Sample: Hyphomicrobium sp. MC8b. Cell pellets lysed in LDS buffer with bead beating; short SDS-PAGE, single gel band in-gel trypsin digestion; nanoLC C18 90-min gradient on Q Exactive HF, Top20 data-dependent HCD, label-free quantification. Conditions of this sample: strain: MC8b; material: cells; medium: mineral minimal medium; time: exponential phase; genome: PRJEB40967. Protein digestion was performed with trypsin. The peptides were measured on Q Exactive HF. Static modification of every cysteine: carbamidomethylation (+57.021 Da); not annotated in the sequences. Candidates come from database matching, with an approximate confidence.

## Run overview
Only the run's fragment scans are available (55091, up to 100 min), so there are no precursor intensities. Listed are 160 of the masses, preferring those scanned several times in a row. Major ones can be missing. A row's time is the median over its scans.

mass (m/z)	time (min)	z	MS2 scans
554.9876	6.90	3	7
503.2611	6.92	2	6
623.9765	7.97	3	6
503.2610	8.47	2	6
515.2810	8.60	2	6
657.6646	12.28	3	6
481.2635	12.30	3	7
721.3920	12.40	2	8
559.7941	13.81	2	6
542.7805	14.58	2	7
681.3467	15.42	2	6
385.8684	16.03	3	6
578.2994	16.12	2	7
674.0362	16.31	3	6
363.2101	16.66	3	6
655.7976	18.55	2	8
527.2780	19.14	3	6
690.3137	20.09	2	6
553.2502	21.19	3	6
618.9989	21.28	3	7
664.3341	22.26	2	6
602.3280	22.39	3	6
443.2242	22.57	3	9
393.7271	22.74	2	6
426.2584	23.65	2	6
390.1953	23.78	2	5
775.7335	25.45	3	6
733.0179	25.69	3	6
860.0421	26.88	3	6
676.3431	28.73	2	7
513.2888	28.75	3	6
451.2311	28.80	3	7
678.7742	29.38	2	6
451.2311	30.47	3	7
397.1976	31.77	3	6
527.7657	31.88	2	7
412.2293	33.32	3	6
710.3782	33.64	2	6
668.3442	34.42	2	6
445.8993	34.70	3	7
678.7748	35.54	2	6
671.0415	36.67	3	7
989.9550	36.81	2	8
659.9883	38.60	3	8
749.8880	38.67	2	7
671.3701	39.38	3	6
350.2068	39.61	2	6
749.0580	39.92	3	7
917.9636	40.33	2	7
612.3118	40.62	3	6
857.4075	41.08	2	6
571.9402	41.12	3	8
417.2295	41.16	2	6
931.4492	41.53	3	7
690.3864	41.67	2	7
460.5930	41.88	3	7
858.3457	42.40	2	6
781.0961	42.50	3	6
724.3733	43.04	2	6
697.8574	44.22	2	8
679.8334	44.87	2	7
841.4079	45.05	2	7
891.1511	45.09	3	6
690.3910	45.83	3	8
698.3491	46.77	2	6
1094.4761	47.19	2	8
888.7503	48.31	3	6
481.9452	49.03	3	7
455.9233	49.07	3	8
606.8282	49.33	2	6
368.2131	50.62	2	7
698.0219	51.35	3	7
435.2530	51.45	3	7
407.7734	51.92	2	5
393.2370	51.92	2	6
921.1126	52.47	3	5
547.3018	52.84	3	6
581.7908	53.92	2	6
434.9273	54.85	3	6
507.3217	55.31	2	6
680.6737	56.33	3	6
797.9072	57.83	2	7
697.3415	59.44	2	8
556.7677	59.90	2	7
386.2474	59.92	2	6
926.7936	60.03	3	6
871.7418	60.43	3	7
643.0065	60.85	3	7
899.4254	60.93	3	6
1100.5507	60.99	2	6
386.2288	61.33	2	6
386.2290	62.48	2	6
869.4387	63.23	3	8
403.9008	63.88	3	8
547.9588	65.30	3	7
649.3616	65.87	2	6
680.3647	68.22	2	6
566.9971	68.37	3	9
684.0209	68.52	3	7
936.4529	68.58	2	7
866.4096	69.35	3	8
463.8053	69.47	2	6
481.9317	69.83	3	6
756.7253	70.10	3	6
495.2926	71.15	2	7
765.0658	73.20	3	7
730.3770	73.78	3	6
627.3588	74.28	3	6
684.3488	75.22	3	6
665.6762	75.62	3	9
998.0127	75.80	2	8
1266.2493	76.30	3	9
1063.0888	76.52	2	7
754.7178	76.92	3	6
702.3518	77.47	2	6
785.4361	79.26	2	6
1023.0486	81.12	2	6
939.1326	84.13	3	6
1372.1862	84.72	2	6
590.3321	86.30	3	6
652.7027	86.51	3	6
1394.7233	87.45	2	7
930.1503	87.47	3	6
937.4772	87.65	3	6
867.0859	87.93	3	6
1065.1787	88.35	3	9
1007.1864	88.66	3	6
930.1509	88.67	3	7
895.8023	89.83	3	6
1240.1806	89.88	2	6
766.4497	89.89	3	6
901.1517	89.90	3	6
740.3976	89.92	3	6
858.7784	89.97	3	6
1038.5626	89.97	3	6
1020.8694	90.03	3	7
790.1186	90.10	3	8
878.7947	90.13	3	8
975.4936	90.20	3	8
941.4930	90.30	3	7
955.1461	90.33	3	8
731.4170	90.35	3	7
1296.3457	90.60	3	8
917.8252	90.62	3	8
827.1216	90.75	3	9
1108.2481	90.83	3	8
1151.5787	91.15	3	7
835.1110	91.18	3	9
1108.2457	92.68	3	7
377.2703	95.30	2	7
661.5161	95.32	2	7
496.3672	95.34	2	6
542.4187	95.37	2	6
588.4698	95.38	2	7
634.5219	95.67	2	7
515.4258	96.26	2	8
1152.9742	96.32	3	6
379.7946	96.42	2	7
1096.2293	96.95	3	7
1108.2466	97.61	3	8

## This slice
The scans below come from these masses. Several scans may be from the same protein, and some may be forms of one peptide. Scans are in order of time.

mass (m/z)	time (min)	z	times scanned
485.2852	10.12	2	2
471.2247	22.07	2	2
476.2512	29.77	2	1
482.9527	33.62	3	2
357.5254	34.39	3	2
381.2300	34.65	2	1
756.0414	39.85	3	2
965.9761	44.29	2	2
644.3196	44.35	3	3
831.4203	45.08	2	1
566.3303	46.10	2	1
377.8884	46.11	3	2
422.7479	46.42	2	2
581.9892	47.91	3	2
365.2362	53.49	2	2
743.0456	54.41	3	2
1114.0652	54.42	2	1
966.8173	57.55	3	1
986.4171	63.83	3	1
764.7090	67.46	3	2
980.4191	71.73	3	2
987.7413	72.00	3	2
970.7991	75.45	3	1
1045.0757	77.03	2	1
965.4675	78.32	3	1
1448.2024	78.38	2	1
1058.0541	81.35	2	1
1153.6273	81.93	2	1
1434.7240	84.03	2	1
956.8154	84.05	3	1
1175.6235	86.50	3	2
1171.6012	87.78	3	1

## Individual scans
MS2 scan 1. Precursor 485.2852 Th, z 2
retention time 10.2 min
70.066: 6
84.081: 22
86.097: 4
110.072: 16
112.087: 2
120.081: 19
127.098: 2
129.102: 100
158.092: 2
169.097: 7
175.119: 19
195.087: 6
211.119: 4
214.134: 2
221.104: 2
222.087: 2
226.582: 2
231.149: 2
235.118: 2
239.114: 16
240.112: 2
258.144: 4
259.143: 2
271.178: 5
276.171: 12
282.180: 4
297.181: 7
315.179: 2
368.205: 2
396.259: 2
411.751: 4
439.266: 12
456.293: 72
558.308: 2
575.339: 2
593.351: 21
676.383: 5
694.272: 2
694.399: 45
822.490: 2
Likeliest peptide: FKTHPAIR, firm, 99%
Matched peaks: 70.066: immonium P, 84.081: immonium K-NH3, 86.097: immonium L/I, 110.072: immonium H, 112.087: immonium R-NH3, 120.081: immonium F, 158.092: y1-NH3, 169.097: int. PA, 175.119: y1, 211.119: int. TH-CO, 221.104: int. TH-H2O, 235.118: int. HP, 239.114: int. TH, 259.143: b2-NH3, 271.178: y2-NH3, 276.171: b2, 282.180: int. PAI, 297.181: y5²⁺, 411.751: y7²⁺, 439.266: y4-NH3, 456.293: y4, 593.351: y5, 676.383: y6-H2O, 694.399: y6, 822.490: y7

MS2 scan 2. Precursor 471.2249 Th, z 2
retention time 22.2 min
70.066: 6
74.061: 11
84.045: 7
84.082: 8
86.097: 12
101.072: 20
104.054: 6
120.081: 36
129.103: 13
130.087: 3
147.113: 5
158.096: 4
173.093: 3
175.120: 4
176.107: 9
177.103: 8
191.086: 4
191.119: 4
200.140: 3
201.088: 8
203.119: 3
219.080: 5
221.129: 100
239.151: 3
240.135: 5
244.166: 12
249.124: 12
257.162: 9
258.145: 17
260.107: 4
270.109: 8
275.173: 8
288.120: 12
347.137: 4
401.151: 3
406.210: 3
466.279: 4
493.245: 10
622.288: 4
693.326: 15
Likeliest peptide: TFAESMQK, firm, 99%
Matched peaks: 74.061: a1, 84.045: immonium E-H2O, 84.082: immonium K-NH3, 101.072: immonium Q, 104.054: immonium M, 120.081: immonium F, 129.103: y1-H2O, 130.087: y1-NH3, 147.113: y1, 173.093: int. AE-CO, 191.086: int. SM-CO, 201.088: int. AE, 219.080: int. SM, 221.129: a2, 249.124: b2, 257.162: y2-H2O, 258.145: y2-NH3, 260.107: int. MQ, 270.109: int. AES-H2O, 275.173: y2, 288.120: int. AES, 347.137: int. SMQ, 406.210: y3, 493.245: y4, 622.288: y5, 693.326: y6

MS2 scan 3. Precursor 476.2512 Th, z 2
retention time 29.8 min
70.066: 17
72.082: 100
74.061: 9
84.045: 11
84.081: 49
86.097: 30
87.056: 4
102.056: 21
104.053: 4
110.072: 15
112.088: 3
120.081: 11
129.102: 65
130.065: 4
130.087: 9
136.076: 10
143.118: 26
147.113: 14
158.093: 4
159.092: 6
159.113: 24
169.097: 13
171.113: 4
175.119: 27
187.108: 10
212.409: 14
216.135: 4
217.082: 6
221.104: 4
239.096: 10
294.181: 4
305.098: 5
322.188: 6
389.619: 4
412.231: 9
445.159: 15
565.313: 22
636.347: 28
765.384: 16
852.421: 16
Likeliest peptide: VSEAGSVFR, good, 90%
Matched peaks: 72.082: immonium V, 84.045: immonium E-H2O, 102.056: immonium E, 112.088: immonium R-NH3, 120.081: immonium F, 158.093: y1-NH3, 159.113: a2, 169.097: b2-H2O, 175.119: y1, 187.108: b2, 217.082: int. SE, 322.188: y2, 565.313: y5, 636.347: y6, 765.384: y7, 852.421: y8

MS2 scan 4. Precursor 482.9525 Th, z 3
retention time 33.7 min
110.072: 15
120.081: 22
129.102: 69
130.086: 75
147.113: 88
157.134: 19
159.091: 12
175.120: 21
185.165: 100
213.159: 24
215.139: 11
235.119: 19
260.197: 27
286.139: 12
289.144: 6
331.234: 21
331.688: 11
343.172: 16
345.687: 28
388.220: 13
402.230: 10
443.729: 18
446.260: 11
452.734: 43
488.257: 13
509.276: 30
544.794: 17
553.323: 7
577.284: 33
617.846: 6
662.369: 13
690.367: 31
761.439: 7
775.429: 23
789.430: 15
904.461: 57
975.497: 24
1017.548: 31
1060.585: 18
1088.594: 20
Likeliest peptide: VLEGRPHIVDAIK, firm, 99%
Matched peaks: 110.072: immonium H, 129.102: y1-H2O, 130.086: y1-NH3, 147.113: y1, 185.165: a2, 213.159: b2, 260.197: y2, 286.139: int. VDA, 331.234: y3, 343.172: int. EGR, 446.260: y4, 553.323: y10²⁺, 617.846: y11²⁺, 761.439: a7, 789.430: b7

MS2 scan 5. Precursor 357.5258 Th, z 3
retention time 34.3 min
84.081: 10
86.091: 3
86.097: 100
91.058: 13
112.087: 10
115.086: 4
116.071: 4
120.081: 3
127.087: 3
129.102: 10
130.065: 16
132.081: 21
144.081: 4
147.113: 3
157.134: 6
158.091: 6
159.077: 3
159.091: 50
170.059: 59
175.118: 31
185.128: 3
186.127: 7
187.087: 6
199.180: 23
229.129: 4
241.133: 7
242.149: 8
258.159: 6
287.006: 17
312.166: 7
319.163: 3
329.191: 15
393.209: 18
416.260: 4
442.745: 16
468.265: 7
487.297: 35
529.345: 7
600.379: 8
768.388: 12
Likeliest peptide: none found

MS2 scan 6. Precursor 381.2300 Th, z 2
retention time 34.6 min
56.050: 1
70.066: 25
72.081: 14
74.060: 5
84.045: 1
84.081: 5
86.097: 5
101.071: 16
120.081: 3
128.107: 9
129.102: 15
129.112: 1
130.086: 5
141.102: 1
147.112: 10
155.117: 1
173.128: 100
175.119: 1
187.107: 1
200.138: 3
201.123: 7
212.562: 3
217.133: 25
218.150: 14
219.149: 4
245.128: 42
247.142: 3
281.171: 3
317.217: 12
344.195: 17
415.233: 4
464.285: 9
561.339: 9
Likeliest peptide: TVPFVAK, good, 85%; else anything else, speculative, 15%
Matched peaks: 70.066: immonium P, 72.081: immonium V, 74.060: a1, 84.081: immonium K-NH3, 120.081: immonium F, 129.102: y1-H2O, 130.086: y1-NH3, 147.112: y1, 173.128: a2, 200.138: y2-H2O, 201.123: b2, 217.133: int. PF-CO, 218.150: y2, 219.149: int. FV-CO, 245.128: int. PF, 247.142: int. FV, 281.171: y5²⁺, 317.217: y3, 344.195: int. VPF, 415.233: int. PFVA, 464.285: y4, 561.339: y5

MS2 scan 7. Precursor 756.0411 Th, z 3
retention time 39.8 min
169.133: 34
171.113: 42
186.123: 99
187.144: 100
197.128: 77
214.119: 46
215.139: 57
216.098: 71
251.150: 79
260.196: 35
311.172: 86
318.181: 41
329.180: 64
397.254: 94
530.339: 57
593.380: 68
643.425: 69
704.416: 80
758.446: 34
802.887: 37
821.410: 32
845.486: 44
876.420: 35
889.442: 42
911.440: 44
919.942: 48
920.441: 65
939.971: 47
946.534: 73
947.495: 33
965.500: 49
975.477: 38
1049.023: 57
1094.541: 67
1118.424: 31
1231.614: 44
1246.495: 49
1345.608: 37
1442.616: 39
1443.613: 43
Likeliest peptide: LTNVSFSATNHEEDQPVHLK, firm, 99%
Matched peaks: 186.123: int. NV-CO, 187.144: a2, 197.128: b2-H2O, 214.119: int. NV, 215.139: b2, 216.098: int. TN, 251.150: int. HL, 260.196: y2, 311.172: b3-H2O, 329.180: b3, 397.254: y3, 593.380: y5, 704.416: y6-NH3, 802.887: y14²⁺, 876.420: y15²⁺, 911.440: y16-NH3²⁺, 919.942: y16²⁺, 920.441: y16²⁺ M+1, 947.495: y8-H2O, 965.500: y8, 1094.541: y9, 1231.614: y10

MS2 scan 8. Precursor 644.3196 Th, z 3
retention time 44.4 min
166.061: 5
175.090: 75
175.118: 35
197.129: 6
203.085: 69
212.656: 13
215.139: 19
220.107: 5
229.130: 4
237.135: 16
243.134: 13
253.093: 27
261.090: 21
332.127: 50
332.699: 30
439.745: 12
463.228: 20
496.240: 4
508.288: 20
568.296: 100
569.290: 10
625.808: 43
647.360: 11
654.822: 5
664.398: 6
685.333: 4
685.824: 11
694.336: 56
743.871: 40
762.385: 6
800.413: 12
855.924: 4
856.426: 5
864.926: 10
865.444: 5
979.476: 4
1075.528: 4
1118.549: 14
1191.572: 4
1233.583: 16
Likeliest peptide: AMEIVHDGAEVDRYVAR, firm, 99%
Matched peaks: 175.090: a2, 175.118: y1, 203.085: b2, 215.139: int. EI-CO, 229.130: y2-NH3, 237.135: int. VH, 243.134: int. EI, 253.093: int. HD, 261.090: int. ME, 332.127: b3, 332.699: y5²⁺, 439.745: y7²⁺, 508.288: y4, 568.296: y10²⁺, 625.808: y11²⁺, 647.360: y5-NH3, 685.333: y12-H2O²⁺, 685.824: y12-NH3²⁺, 694.336: y12²⁺, 743.871: y13²⁺, 762.385: y6-NH3, 800.413: y14²⁺, 855.924: y15-H2O²⁺, 856.426: y15-NH3²⁺, 1118.549: y10-NH3, 1233.583: y11-NH3

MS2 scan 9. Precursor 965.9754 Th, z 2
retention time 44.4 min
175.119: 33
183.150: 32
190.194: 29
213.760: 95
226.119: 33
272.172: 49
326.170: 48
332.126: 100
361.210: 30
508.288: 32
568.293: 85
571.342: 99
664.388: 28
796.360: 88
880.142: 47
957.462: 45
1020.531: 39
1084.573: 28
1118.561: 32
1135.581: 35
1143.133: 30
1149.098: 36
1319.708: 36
The same neutral mass as scan 8, in a different charge state and at about the same time. Recurring here: that scan's b3, y1, y4 and y10²⁺.
Likeliest peptide: AMEIVHDGAEVDRYVAR, good, 90%
Matched peaks: 175.119: y1, 332.126: b3, 508.288: y4, 568.293: y10²⁺, 664.388: y5, 796.360: b7, 957.462: precursor-NH3²⁺, 1118.561: y10-NH3, 1135.581: y10

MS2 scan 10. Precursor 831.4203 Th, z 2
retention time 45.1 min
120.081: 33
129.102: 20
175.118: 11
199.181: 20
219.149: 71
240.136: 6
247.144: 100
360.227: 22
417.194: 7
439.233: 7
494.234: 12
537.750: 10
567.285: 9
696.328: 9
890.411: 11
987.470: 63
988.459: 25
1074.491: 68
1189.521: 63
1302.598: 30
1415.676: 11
Likeliest peptide: FVIIDSPGHEQYTR, firm, 99%
Matched peaks: 120.081: immonium F, 175.118: y1, 219.149: a2, 247.144: b2, 360.227: b3, 439.233: y3, 494.234: y8²⁺, 537.750: y9²⁺, 567.285: y4, 696.328: y5, 890.411: y7, 987.470: y8, 1074.491: y9, 1189.521: y10, 1302.598: y11, 1415.676: y12

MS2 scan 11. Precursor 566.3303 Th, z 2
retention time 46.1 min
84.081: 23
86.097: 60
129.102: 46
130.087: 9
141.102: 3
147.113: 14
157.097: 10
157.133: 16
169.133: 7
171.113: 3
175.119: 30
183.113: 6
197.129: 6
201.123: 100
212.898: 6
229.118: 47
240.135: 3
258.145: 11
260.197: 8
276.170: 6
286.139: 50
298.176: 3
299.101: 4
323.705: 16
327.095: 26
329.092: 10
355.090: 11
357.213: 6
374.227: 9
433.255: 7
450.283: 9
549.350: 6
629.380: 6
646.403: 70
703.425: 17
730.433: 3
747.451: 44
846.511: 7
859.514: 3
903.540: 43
Likeliest peptide: DLGVTPVFKR, firm, 99%
Matched peaks: 84.081: immonium K-NH3, 86.097: immonium L/I, 129.102: int. GV-CO, 157.097: int. GV, 169.133: int. PV-CO, 171.113: int. LG, 175.119: y1, 197.129: int. PV, 201.123: a2, 229.118: b2, 258.145: a3, 276.170: int. FK, 286.139: b3, 298.176: int. VTP, 323.705: y5²⁺, 374.227: y6²⁺, 433.255: y3-NH3, 450.283: y3, 549.350: y4, 629.380: y5-NH3, 646.403: y5, 747.451: y6, 846.511: y7, 903.540: y8

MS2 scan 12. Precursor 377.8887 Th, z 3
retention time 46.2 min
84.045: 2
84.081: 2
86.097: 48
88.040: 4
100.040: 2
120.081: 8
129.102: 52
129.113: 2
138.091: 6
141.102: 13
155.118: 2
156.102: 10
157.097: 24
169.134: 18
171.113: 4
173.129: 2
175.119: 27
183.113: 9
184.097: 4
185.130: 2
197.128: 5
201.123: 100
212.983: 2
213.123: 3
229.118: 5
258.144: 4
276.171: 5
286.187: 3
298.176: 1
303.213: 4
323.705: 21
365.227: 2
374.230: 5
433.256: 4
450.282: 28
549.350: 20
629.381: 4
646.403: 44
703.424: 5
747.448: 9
The same neutral mass as scan 11, in a different charge state and at about the same time. Shared peaks include that scan's b2, y1, y3, y4, y5, y5²⁺, y6 and y6²⁺.
Likeliest peptide: DLGVTPVFKR, firm, 99%
Matched peaks: 84.081: immonium K-NH3, 86.097: immonium L/I, 88.040: a1, 120.081: immonium F, 129.102: int. GV-CO, 129.113: immonium R, 157.097: int. GV, 169.134: int. PV-CO, 171.113: int. LG, 175.119: y1, 197.128: int. PV, 201.123: a2, 229.118: b2, 258.144: a3, 276.171: int. FK, 286.187: y2-NH3, 298.176: int. VTP, 303.213: y2, 323.705: y5²⁺, 365.227: y6-H2O²⁺, 374.230: y6²⁺, 433.256: y3-NH3, 450.282: y3, 549.350: y4, 629.381: y5-NH3, 646.403: y5, 747.448: y6

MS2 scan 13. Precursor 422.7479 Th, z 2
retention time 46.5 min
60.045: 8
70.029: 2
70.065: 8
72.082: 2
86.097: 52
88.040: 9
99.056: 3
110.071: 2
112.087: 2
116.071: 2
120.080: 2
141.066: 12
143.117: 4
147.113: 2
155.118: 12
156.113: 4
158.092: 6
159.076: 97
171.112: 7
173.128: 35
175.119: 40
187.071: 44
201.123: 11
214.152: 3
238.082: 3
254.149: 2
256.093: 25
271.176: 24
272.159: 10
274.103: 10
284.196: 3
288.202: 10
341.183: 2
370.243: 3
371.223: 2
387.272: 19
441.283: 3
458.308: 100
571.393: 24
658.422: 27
Likeliest peptide: DASIAVLR, firm, 99%
Matched peaks: 60.045: immonium S, 72.082: immonium V, 86.097: immonium L/I, 88.040: a1, 112.087: immonium R-NH3, 143.117: int. AV-CO, 158.092: y1-NH3, 159.076: a2, 171.112: int. AV, 173.128: int. SI-CO, 175.119: y1, 187.071: b2, 201.123: int. SI, 254.149: int. ASI-H2O, 256.093: b3-H2O, 271.176: y2-NH3, 272.159: int. ASI, 274.103: b3, 284.196: int. IAV, 288.202: y2, 370.243: y3-NH3, 387.272: y3, 441.283: y4-NH3, 458.308: y4, 571.393: y5, 658.422: y6

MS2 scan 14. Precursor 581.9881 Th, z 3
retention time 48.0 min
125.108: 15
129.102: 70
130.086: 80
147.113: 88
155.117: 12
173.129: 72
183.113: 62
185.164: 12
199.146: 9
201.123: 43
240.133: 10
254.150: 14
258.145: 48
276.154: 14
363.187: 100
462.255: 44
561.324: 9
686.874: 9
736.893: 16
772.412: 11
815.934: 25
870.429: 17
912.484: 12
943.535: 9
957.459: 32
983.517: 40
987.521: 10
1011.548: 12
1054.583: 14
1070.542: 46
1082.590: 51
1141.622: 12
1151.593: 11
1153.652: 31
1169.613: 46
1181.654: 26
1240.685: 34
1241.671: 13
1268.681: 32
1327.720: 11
Likeliest peptide: not identified

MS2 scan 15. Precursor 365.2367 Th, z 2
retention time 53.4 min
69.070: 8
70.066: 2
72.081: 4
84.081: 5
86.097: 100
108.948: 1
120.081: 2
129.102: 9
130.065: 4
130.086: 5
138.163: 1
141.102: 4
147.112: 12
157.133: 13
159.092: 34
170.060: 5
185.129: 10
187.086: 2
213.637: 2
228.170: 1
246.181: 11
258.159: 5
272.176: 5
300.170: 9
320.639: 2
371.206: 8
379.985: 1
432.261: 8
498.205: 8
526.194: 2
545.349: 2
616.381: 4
Likeliest peptide: no confident match

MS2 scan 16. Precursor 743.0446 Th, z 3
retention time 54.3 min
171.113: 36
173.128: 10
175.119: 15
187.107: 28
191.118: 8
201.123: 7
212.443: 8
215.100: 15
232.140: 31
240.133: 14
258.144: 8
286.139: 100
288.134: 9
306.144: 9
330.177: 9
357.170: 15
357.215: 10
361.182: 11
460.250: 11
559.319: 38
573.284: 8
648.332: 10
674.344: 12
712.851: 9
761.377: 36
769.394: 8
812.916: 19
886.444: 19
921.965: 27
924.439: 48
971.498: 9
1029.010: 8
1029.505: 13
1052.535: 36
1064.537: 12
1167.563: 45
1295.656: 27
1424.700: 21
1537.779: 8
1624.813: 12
Likeliest peptide: VADVAFSLEKDKYSDVIDGR, firm, 99%
Matched peaks: 171.113: b2, 173.128: int. SL-CO, 175.119: y1, 187.107: int. DV-CO, 201.123: int. SL, 215.100: int. DV, 232.140: y2, 258.144: a3, 286.139: b3, 288.134: int. AFS-H2O, 306.144: int. AFS, 460.250: y4, 559.319: y5, 648.332: y11²⁺, 674.344: y6, 712.851: y12²⁺, 761.377: y7, 769.394: y13²⁺, 812.916: y14²⁺, 886.444: y15²⁺, 921.965: y16²⁺, 924.439: y8, 971.498: y17²⁺, 1029.010: y18²⁺, 1029.505: y18²⁺ M+1, 1052.535: y9, 1064.537: y19²⁺, 1167.563: y10, 1295.656: y11, 1424.700: y12, 1537.779: y13, 1624.813: y14

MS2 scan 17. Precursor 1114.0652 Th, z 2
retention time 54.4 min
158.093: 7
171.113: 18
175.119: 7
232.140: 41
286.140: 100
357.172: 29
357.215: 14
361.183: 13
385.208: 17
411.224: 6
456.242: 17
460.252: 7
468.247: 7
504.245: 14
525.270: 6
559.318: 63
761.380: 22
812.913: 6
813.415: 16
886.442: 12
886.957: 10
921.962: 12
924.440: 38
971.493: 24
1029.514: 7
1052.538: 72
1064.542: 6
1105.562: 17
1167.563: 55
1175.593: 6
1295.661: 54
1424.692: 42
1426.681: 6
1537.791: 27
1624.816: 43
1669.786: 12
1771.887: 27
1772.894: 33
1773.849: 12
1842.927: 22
Same neutral mass as scan 16, in a different charge state and at about the same time. The peaks in common include that scan's y12, y13, y14, y14²⁺, y15²⁺, y16²⁺, y17²⁺ and y19²⁺.
Likeliest peptide: VADVAFSLEKDKYSDVIDGR, firm, 99%
Matched peaks: 158.093: y1-NH3, 171.113: b2, 175.119: y1, 232.140: y2, 286.140: b3, 357.215: a4, 385.208: b4, 456.242: b5, 460.252: y4, 559.318: y5, 761.380: y7, 812.913: y14²⁺, 886.442: y15²⁺, 921.962: y16²⁺, 924.440: y8, 971.493: y17²⁺, 1052.538: y9, 1064.542: y19²⁺, 1105.562: precursor-NH3²⁺, 1167.563: y10, 1175.593: b11, 1295.661: y11, 1424.692: y12, 1537.791: y13, 1624.816: y14, 1771.887: y15, 1772.894: y15 M+1, 1842.927: y16

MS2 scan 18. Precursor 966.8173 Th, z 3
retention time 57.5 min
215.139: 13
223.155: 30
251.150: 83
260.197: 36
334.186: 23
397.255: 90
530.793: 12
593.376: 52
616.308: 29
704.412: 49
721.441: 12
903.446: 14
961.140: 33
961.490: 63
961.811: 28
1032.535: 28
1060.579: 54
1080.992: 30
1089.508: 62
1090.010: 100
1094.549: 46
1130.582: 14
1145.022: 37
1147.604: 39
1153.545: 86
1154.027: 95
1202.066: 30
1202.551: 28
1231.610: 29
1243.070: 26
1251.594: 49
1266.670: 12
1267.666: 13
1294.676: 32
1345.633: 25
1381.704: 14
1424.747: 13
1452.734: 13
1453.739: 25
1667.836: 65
Against scan 7, the neutral mass is about 632.33 Da heavier. Recurring here: scan 7's b2, y2, y3, y5, y9 and y10.
Likeliest peptide: LTFDRLTNVSFSATNHEEDQPVHLK, firm, 99%
Matched peaks: 215.139: b2, 223.155: int. HL-CO, 251.150: int. HL, 260.197: y2, 334.186: int. PVH, 397.255: y3, 530.793: b9²⁺, 593.376: y5, 616.308: y10²⁺, 704.412: y6-NH3, 721.441: y6, 961.140: precursor-NH3³⁺, 1060.579: b9, 1080.992: b19-NH3²⁺, 1089.508: b19²⁺, 1090.010: b19²⁺ M+1, 1094.549: y9, 1130.582: b10-NH3, 1145.022: b20-NH3²⁺, 1147.604: b10, 1153.545: b20²⁺, 1202.066: b21²⁺, 1231.610: y10, 1243.070: b22-NH3²⁺, 1251.594: b22²⁺, 1294.676: b11, 1345.633: y11, 1381.704: b12, 1424.747: a13, 1452.734: b13, 1667.836: b15

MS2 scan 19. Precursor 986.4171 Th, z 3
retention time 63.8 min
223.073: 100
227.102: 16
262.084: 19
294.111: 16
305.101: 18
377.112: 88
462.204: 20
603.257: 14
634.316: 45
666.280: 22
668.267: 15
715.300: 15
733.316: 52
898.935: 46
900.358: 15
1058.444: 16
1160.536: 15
Likeliest peptide: TCDIKDPSQNINWTCPEGGGGPNYAGM(+15.99) picked at isotope +2, tentative, 45%; else TCDIKDPSQNIN(+0.98)WTCPEGGGGPNYAGM(+15.99) picked at isotope +1, speculative, 5%; else anything else, tentative, 50%
Matched peaks, assuming the first: 223.073: y2, 227.102: int. PE, 262.084: b2, 294.111: y3, 377.112: b3, 668.267: y6, 715.300: b6-H2O, 733.316: b6, 1058.444: y12-CH4SO

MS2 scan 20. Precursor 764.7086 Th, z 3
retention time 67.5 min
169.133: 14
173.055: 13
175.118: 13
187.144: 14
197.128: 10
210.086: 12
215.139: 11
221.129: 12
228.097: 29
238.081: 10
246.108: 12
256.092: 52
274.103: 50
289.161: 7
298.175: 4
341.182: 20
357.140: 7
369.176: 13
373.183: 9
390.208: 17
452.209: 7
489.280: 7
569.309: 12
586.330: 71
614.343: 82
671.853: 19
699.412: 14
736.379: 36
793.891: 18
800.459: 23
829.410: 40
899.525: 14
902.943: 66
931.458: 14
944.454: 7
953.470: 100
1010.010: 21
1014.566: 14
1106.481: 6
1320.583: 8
Likeliest peptide: unknown

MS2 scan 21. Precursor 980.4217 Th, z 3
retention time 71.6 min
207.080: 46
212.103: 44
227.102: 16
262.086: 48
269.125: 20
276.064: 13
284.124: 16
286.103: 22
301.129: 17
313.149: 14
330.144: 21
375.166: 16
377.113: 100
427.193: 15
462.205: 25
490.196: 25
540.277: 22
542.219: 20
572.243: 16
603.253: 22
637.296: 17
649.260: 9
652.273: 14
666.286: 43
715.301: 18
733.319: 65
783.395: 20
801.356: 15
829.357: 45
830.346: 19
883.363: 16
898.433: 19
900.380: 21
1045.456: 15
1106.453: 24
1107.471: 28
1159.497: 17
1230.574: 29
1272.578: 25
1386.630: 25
Likeliest peptide: TCDIKDPSQNINWTCPEGGGGPNYAGM, good, 90%
Matched peaks: 207.080: y2, 212.103: int. PN, 227.102: int. PE, 262.086: b2, 269.125: int. GPN, 276.064: int. CD, 284.124: int. PEG, 301.129: int. NW, 313.149: int. PSQ, 375.166: int. PNY, 377.113: b3, 427.193: int. PSQN, 490.196: b4, 540.277: int. PSQNI, 652.273: y6, 715.301: b6-H2O, 733.319: b6, 900.380: b8-NH3, 1045.456: b9, 1106.453: y12, 1107.471: b20-NH3²⁺, 1159.497: b10, 1272.578: b11, 1386.630: b12

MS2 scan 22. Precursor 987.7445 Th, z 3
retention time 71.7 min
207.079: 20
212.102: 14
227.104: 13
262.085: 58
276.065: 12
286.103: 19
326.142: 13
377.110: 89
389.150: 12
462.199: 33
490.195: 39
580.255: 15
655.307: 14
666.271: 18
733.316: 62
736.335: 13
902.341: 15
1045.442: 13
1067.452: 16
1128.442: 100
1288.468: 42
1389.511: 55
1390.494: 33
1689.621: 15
Likeliest peptide: TCDIKDPSQNINWTCPEGGGGPNYAGM and a sodium ion in place of a proton (+21.982 Da), position not fixed by the fragments, tentative, 40%; else anything else, tentative, 60%
Matched peaks: 207.079: y2, 212.102: int. PN, 262.085: b2, 276.065: int. CD, 326.142: int. GGPN, 377.110: b3, 389.150: int. CDI, 462.199: a4, 490.195: b4, 580.255: b10²⁺, 733.316: b6, 1128.442: y12, 1288.468: y13, 1389.511: y14, 1689.621: y16

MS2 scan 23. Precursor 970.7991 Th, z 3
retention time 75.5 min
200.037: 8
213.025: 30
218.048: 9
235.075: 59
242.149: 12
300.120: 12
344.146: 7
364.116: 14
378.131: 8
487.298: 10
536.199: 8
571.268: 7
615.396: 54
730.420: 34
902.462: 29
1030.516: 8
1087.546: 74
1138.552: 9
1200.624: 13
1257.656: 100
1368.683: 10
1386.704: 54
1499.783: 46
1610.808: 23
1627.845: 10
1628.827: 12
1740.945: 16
Likeliest peptide: SM(+15.99)ETGLTGFDDIQLEGIGQGDDKNVVR, firm, 99%
Matched peaks: 235.075: b2, 242.149: int. IQ, 300.120: b3-CH4SO, 344.146: int. DDI, 364.116: b3, 378.131: int. M(+15.99)ET, 487.298: y4, 571.268: b6-CH4SO, 615.396: y5, 730.420: y6, 902.462: y8, 1030.516: y9, 1087.546: y10, 1138.552: y21²⁺, 1200.624: y11, 1257.656: y12, 1368.683: y13-H2O, 1386.704: y13, 1499.783: y14, 1610.808: y15-NH3, 1627.845: y15, 1740.945: y16

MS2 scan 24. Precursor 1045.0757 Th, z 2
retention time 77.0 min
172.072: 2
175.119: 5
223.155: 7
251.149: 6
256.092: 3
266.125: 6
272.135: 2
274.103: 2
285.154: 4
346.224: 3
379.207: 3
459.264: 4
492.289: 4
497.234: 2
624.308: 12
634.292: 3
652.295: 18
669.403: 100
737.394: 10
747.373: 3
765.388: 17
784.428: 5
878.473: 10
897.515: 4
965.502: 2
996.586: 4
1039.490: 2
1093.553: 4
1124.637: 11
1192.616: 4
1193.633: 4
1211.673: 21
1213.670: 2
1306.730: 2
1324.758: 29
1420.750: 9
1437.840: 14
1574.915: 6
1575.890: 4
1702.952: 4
Likeliest peptide: no confident match

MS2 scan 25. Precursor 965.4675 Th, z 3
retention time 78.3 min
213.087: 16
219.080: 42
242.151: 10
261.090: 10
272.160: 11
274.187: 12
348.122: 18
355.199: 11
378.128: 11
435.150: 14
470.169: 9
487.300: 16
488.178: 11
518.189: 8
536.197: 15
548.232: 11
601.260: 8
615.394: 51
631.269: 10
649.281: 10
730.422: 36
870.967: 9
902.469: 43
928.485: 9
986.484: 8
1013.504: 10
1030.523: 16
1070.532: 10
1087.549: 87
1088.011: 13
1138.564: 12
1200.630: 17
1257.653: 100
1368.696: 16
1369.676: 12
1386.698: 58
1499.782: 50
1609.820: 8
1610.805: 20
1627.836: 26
Relative to scan 23, the neutral mass is about 15.99 Da lighter. Recurring here: that scan's y9, y10, y11, y12, y13, y14, y15 and y21²⁺. Shifted by that mass: that scan's b2 to 219.080, b3 to 348.122.
Likeliest peptide: SMETGLTGFDDIQLEGIGQGDDKNVVR, firm, 99%
Matched peaks: 219.080: b2, 242.151: int. IQ, 261.090: int. ME, 272.160: int. TGL, 274.187: y2, 348.122: b3, 378.128: int. FDD, 435.150: int. GFDD, 487.300: y4, 488.178: b5-H2O, 601.260: b6-H2O, 615.394: y5, 730.422: y6, 870.967: y16²⁺, 902.469: y8, 928.485: y17²⁺, 1013.504: y9-NH3, 1030.523: y9, 1070.532: y10-NH3, 1087.549: y10, 1138.564: y21²⁺, 1200.630: y11, 1257.653: y12, 1368.696: y13-H2O, 1369.676: y13-NH3, 1386.698: y13, 1499.782: y14, 1609.820: y15-H2O, 1610.805: y15-NH3, 1627.836: y15

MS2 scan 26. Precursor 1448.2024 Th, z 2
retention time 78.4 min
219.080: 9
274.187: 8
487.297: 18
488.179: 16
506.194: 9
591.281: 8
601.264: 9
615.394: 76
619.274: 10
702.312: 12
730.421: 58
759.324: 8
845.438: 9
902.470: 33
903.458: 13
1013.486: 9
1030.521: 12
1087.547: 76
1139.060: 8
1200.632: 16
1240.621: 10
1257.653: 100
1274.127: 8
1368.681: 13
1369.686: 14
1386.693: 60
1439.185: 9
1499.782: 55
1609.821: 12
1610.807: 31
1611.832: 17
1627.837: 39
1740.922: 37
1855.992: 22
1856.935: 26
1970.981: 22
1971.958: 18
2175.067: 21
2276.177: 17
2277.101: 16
Likeliest peptide: SMETGLTGFDDIQLEGIGQGDDKNVVR picked at isotope +1, firm, 99%
Matched peaks: 219.080: b2, 274.187: y2, 487.297: y4, 488.179: b5-H2O, 506.194: b5, 591.281: a6, 601.264: b6-H2O, 615.394: y5, 619.274: b6, 702.312: b7-H2O, 730.421: y6, 902.470: y8, 1030.521: y9, 1087.547: y10, 1200.632: y11, 1240.621: y12-NH3, 1257.653: y12, 1274.127: y24²⁺, 1368.681: y13-H2O, 1369.686: y13-H2O M+1, 1386.693: y13, 1439.185: precursor-NH3²⁺, 1499.782: y14, 1609.821: y15-H2O, 1610.807: y15-NH3, 1627.837: y15, 1740.922: y16, 1970.981: y18, 2175.067: y20

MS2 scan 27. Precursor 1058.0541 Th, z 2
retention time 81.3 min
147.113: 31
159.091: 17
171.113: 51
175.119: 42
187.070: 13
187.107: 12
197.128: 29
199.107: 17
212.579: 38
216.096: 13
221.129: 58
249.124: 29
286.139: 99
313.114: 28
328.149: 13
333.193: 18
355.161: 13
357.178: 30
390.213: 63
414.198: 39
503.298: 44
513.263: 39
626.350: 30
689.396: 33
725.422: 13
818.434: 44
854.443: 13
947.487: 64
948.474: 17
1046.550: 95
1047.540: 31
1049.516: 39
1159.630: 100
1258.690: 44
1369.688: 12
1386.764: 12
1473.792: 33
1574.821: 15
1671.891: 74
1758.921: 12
Likeliest peptide: GLDASPTSQVLVEESVLGWK, firm, 99%
Matched peaks: 147.113: y1, 159.091: immonium W, 171.113: b2, 187.070: int. DA, 187.107: int. SV, 199.107: int. PT, 216.096: int. SQ, 286.139: b3, 333.193: y2, 357.178: b4, 390.213: y3, 414.198: int. PTSQ, 503.298: y4, 513.263: int. PTSQV, 626.350: int. PTSQVL, 689.396: y6, 818.434: y7, 947.487: y8, 1046.550: y9, 1159.630: y10, 1258.690: y11, 1386.764: y12, 1473.792: y13, 1574.821: y14, 1671.891: y15, 1758.921: y16

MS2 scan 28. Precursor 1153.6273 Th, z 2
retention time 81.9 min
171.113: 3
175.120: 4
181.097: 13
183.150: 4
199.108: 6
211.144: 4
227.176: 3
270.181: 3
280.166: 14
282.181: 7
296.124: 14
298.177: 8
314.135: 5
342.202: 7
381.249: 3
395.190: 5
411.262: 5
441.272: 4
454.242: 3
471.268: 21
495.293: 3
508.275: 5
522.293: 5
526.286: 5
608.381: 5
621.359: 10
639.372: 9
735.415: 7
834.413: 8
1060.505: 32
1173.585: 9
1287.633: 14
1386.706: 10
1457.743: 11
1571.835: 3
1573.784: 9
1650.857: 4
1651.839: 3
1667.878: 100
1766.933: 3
Likeliest peptide: LLDPSVPIAINLPEYAEPAQR, good, 90%
Matched peaks: 175.120: y1, 227.176: b2, 282.181: int. PIA, 342.202: b3, 381.249: int. VPIA, 454.242: y4-NH3, 471.268: y4, 508.275: b5-H2O, 526.286: b5, 834.413: y7, 1060.505: y9, 1173.585: y10, 1287.633: y11

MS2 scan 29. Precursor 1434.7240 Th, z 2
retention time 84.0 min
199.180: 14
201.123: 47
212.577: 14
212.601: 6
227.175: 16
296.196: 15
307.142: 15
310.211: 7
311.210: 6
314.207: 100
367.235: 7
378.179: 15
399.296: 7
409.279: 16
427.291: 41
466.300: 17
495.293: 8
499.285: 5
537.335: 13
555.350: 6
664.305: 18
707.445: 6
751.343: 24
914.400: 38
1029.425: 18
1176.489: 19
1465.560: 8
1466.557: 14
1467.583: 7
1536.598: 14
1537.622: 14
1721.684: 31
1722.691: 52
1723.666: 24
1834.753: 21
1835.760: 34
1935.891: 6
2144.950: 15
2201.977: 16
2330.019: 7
Likeliest peptide: SILIIGAGPIVIGQACEFDYSGTQACK, firm, 99%
Matched peaks: 199.180: int. IL-CO, 201.123: b2, 227.175: int. IL, 296.196: b3-H2O, 307.142: y2, 310.211: int. PIV, 314.207: b3, 367.235: int. GPIV, 378.179: y3, 399.296: a4, 409.279: b4-H2O, 427.291: b4, 664.305: y6, 707.445: b8-H2O, 751.343: y7, 914.400: y8, 1029.425: y9, 1176.489: y10, 1465.560: y12, 1536.598: y13, 1721.684: y15, 1722.691: y15 M+1, 1834.753: y16, 1835.760: y16 M+1

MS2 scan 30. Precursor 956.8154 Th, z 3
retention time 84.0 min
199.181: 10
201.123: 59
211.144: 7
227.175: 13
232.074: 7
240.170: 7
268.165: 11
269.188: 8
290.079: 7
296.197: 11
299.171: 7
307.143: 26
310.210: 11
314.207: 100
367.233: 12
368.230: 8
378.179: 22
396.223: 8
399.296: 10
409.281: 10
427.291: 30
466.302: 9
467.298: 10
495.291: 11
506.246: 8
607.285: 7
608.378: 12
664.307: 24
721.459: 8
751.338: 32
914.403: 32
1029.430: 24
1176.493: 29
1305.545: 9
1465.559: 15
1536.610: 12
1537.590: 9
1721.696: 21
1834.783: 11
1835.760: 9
The same neutral mass as scan 29, in a different charge state and at about the same time. Shared peaks include scan 29's y7, y8, y9, y10, y12, y13, y15 and y16.
Likeliest peptide: SILIIGAGPIVIGQACEFDYSGTQACK, firm, 99%
Matched peaks: 199.181: int. IL-CO, 201.123: b2, 211.144: int. PI, 227.175: int. IL, 232.074: int. AC, 268.165: int. GPI, 290.079: int. CE, 296.197: b3-H2O, 299.171: int. IGQ, 307.143: y2, 310.210: int. PIV, 314.207: b3, 367.233: int. GPIV, 378.179: y3, 399.296: a4, 409.281: b4-H2O, 427.291: b4, 607.285: y5, 608.378: int. PIVIGQ, 664.307: y6, 751.338: y7, 914.403: y8, 1029.430: y9, 1176.493: y10, 1305.545: y11, 1465.559: y12, 1536.610: y13, 1721.696: y15, 1834.783: y16

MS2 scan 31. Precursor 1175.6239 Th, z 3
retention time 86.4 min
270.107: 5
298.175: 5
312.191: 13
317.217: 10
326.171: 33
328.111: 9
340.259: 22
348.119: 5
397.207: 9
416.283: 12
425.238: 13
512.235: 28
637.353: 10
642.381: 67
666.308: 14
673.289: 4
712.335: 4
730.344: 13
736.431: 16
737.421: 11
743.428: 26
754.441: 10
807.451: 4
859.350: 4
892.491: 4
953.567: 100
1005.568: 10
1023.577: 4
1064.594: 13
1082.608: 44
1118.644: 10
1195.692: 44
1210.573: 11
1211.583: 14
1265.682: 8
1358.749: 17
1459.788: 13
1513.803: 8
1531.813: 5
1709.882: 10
Likeliest peptide: IILVNSNPATIMTDPDLADATYIEPITPEVVAK, good, 90%
Matched peaks: 312.191: int. PIT, 317.217: y3, 326.171: int. PDL, 328.111: int. DPD, 340.259: b3, 348.119: int. MTD, 397.207: int. PDLA, 416.283: y4, 425.238: int. PEVV, 512.235: int. PDLAD, 637.353: int. PITPEV, 642.381: y6, 736.431: b7-H2O, 737.421: b7-NH3, 743.428: y7, 754.441: b7, 953.567: y9, 1005.568: b10-H2O, 1023.577: b10, 1064.594: y10-H2O, 1082.608: y10, 1118.644: b11-H2O, 1195.692: y11, 1358.749: y12, 1459.788: y13, 1513.803: y14-NH3

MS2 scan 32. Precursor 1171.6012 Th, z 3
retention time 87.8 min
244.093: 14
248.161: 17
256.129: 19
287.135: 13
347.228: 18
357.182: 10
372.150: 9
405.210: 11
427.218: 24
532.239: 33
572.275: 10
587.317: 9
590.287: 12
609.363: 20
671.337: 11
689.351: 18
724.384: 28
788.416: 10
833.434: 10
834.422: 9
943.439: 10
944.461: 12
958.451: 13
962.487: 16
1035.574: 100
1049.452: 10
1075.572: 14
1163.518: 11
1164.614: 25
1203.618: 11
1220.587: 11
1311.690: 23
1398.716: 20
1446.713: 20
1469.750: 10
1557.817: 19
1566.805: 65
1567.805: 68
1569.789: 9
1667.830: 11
Likeliest peptide: LAVGYTLDEIQNEITGGATPASFEPTIDYVVTK, good, 90%
Matched peaks: 244.093: int. NE, 248.161: y2, 256.129: int. PAS, 287.135: int. TGGA, 347.228: y3, 372.150: int. QNE, 427.218: int. PTID, 532.239: int. PASFE, 587.317: b6-H2O, 609.363: y5, 689.351: int. PTIDYV, 724.384: y6, 833.434: b8, 834.422: y15²⁺, 944.461: b9-H2O, 962.487: b9, 1035.574: y9, 1075.572: b10, 1164.614: y10, 1203.618: b11, 1311.690: y11, 1398.716: y12, 1446.713: b13, 1469.750: y13, 1566.805: y14, 1567.805: y14 M+1, 1667.830: y15

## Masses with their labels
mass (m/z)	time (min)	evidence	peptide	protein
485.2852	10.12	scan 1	FKTHPAIR	Electron transfer flavoprotein-ubiquinone oxidoreductase (A0A1I7NQA5)
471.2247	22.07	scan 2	TFAESMQK	carB
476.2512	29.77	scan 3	VSEAGSVFR	a variant or close relative of sulfate adenylyltransferase (A0A1I7NVY3)
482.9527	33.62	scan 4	VLEGRPHIVDAIK	a variant or close relative of carB
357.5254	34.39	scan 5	not assigned	-
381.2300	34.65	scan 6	TVPFVAK	carB
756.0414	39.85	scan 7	LTNVSFSATNHEEDQPVHLK	Electron transfer flavoprotein-ubiquinone oxidoreductase (A0A1I7NQA5)
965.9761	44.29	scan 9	AMEIVHDGAEVDRYVAR	carB
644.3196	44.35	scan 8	AMEIVHDGAEVDRYVAR	carB
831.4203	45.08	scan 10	FVIIDSPGHEQYTR	sulfate adenylyltransferase (A0A1I7NVY3)
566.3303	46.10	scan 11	DLGVTPVFKR	a variant or close relative of carB
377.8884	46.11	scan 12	DLGVTPVFKR	a variant or close relative of carB
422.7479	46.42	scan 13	DASIAVLR	carB
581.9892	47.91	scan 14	not assigned	-
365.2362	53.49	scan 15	not assigned	-
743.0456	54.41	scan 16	VADVAFSLEKDKYSDVIDGR	-
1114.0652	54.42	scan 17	VADVAFSLEKDKYSDVIDGR	-
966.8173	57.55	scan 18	LTFDRLTNVSFSATNHEEDQPVHLK	Electron transfer flavoprotein-ubiquinone oxidoreductase (A0A1I7NQA5)
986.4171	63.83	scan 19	TCDIKDPSQNINWTCPEGGGGPNYAGM(+15.99) picked at isotope +2 (only a guess)	Electron transfer flavoprotein-ubiquinone oxidoreductase (A0A1I7NQA5), if the peptide is right
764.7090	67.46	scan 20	not assigned	-
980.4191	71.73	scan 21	TCDIKDPSQNINWTCPEGGGGPNYAGM	Electron transfer flavoprotein-ubiquinone oxidoreductase (A0A1I7NQA5)
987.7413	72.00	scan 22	TCDIKDPSQNINWTCPEGGGGPNYAGM + a sodium ion in place of a proton (+21.982 Da) (site open) (only a guess)	Electron transfer flavoprotein-ubiquinone oxidoreductase (A0A1I7NQA5), if the peptide is right
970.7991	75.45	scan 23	SM(+15.99)ETGLTGFDDIQLEGIGQGDDKNVVR	a variant or close relative of carB
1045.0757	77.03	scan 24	not assigned	-
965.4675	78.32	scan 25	SMETGLTGFDDIQLEGIGQGDDKNVVR	a variant or close relative of carB
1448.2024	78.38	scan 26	SMETGLTGFDDIQLEGIGQGDDKNVVR picked at isotope +1	a variant or close relative of carB
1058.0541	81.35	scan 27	GLDASPTSQVLVEESVLGWK	carB
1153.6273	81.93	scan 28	LLDPSVPIAINLPEYAEPAQR	Electron transfer flavoprotein-ubiquinone oxidoreductase (A0A1I7NQA5)
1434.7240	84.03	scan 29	SILIIGAGPIVIGQACEFDYSGTQACK	carB
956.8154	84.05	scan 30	SILIIGAGPIVIGQACEFDYSGTQACK	carB
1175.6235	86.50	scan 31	IILVNSNPATIMTDPDLADATYIEPITPEVVAK	a variant or close relative of carB
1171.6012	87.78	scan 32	LAVGYTLDEIQNEITGGATPASFEPTIDYVVTK	carB

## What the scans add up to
- Scans 1, 7, 18, 21 and 28: 5 peptides of Electron transfer flavoprotein-ubiquinone oxidoreductase (SAMN04488557_2849, A0A1I7NQA5, Hyphomicrobium facile). These scans cover residues 289-296, 458-503 and 534-560 of its 560 residues. Scans 19 and 22 may belong here too.
- Scans 2, 4, 6, 8, 9, 11, 12, 13, 23, 25, 26, 27, 29, 30, 31 and 32: 11 peptides of Carbamoyl phosphate synthase large chain (carB, A0A1I7NWK3, Hyphomicrobium facile) or of its close relatives.
- Scans 3 and 10: 2 peptides of sulfate adenylyltransferase (SAMN04488557_3862, A0A1I7NVY3, Hyphomicrobium facile) or of its close relatives.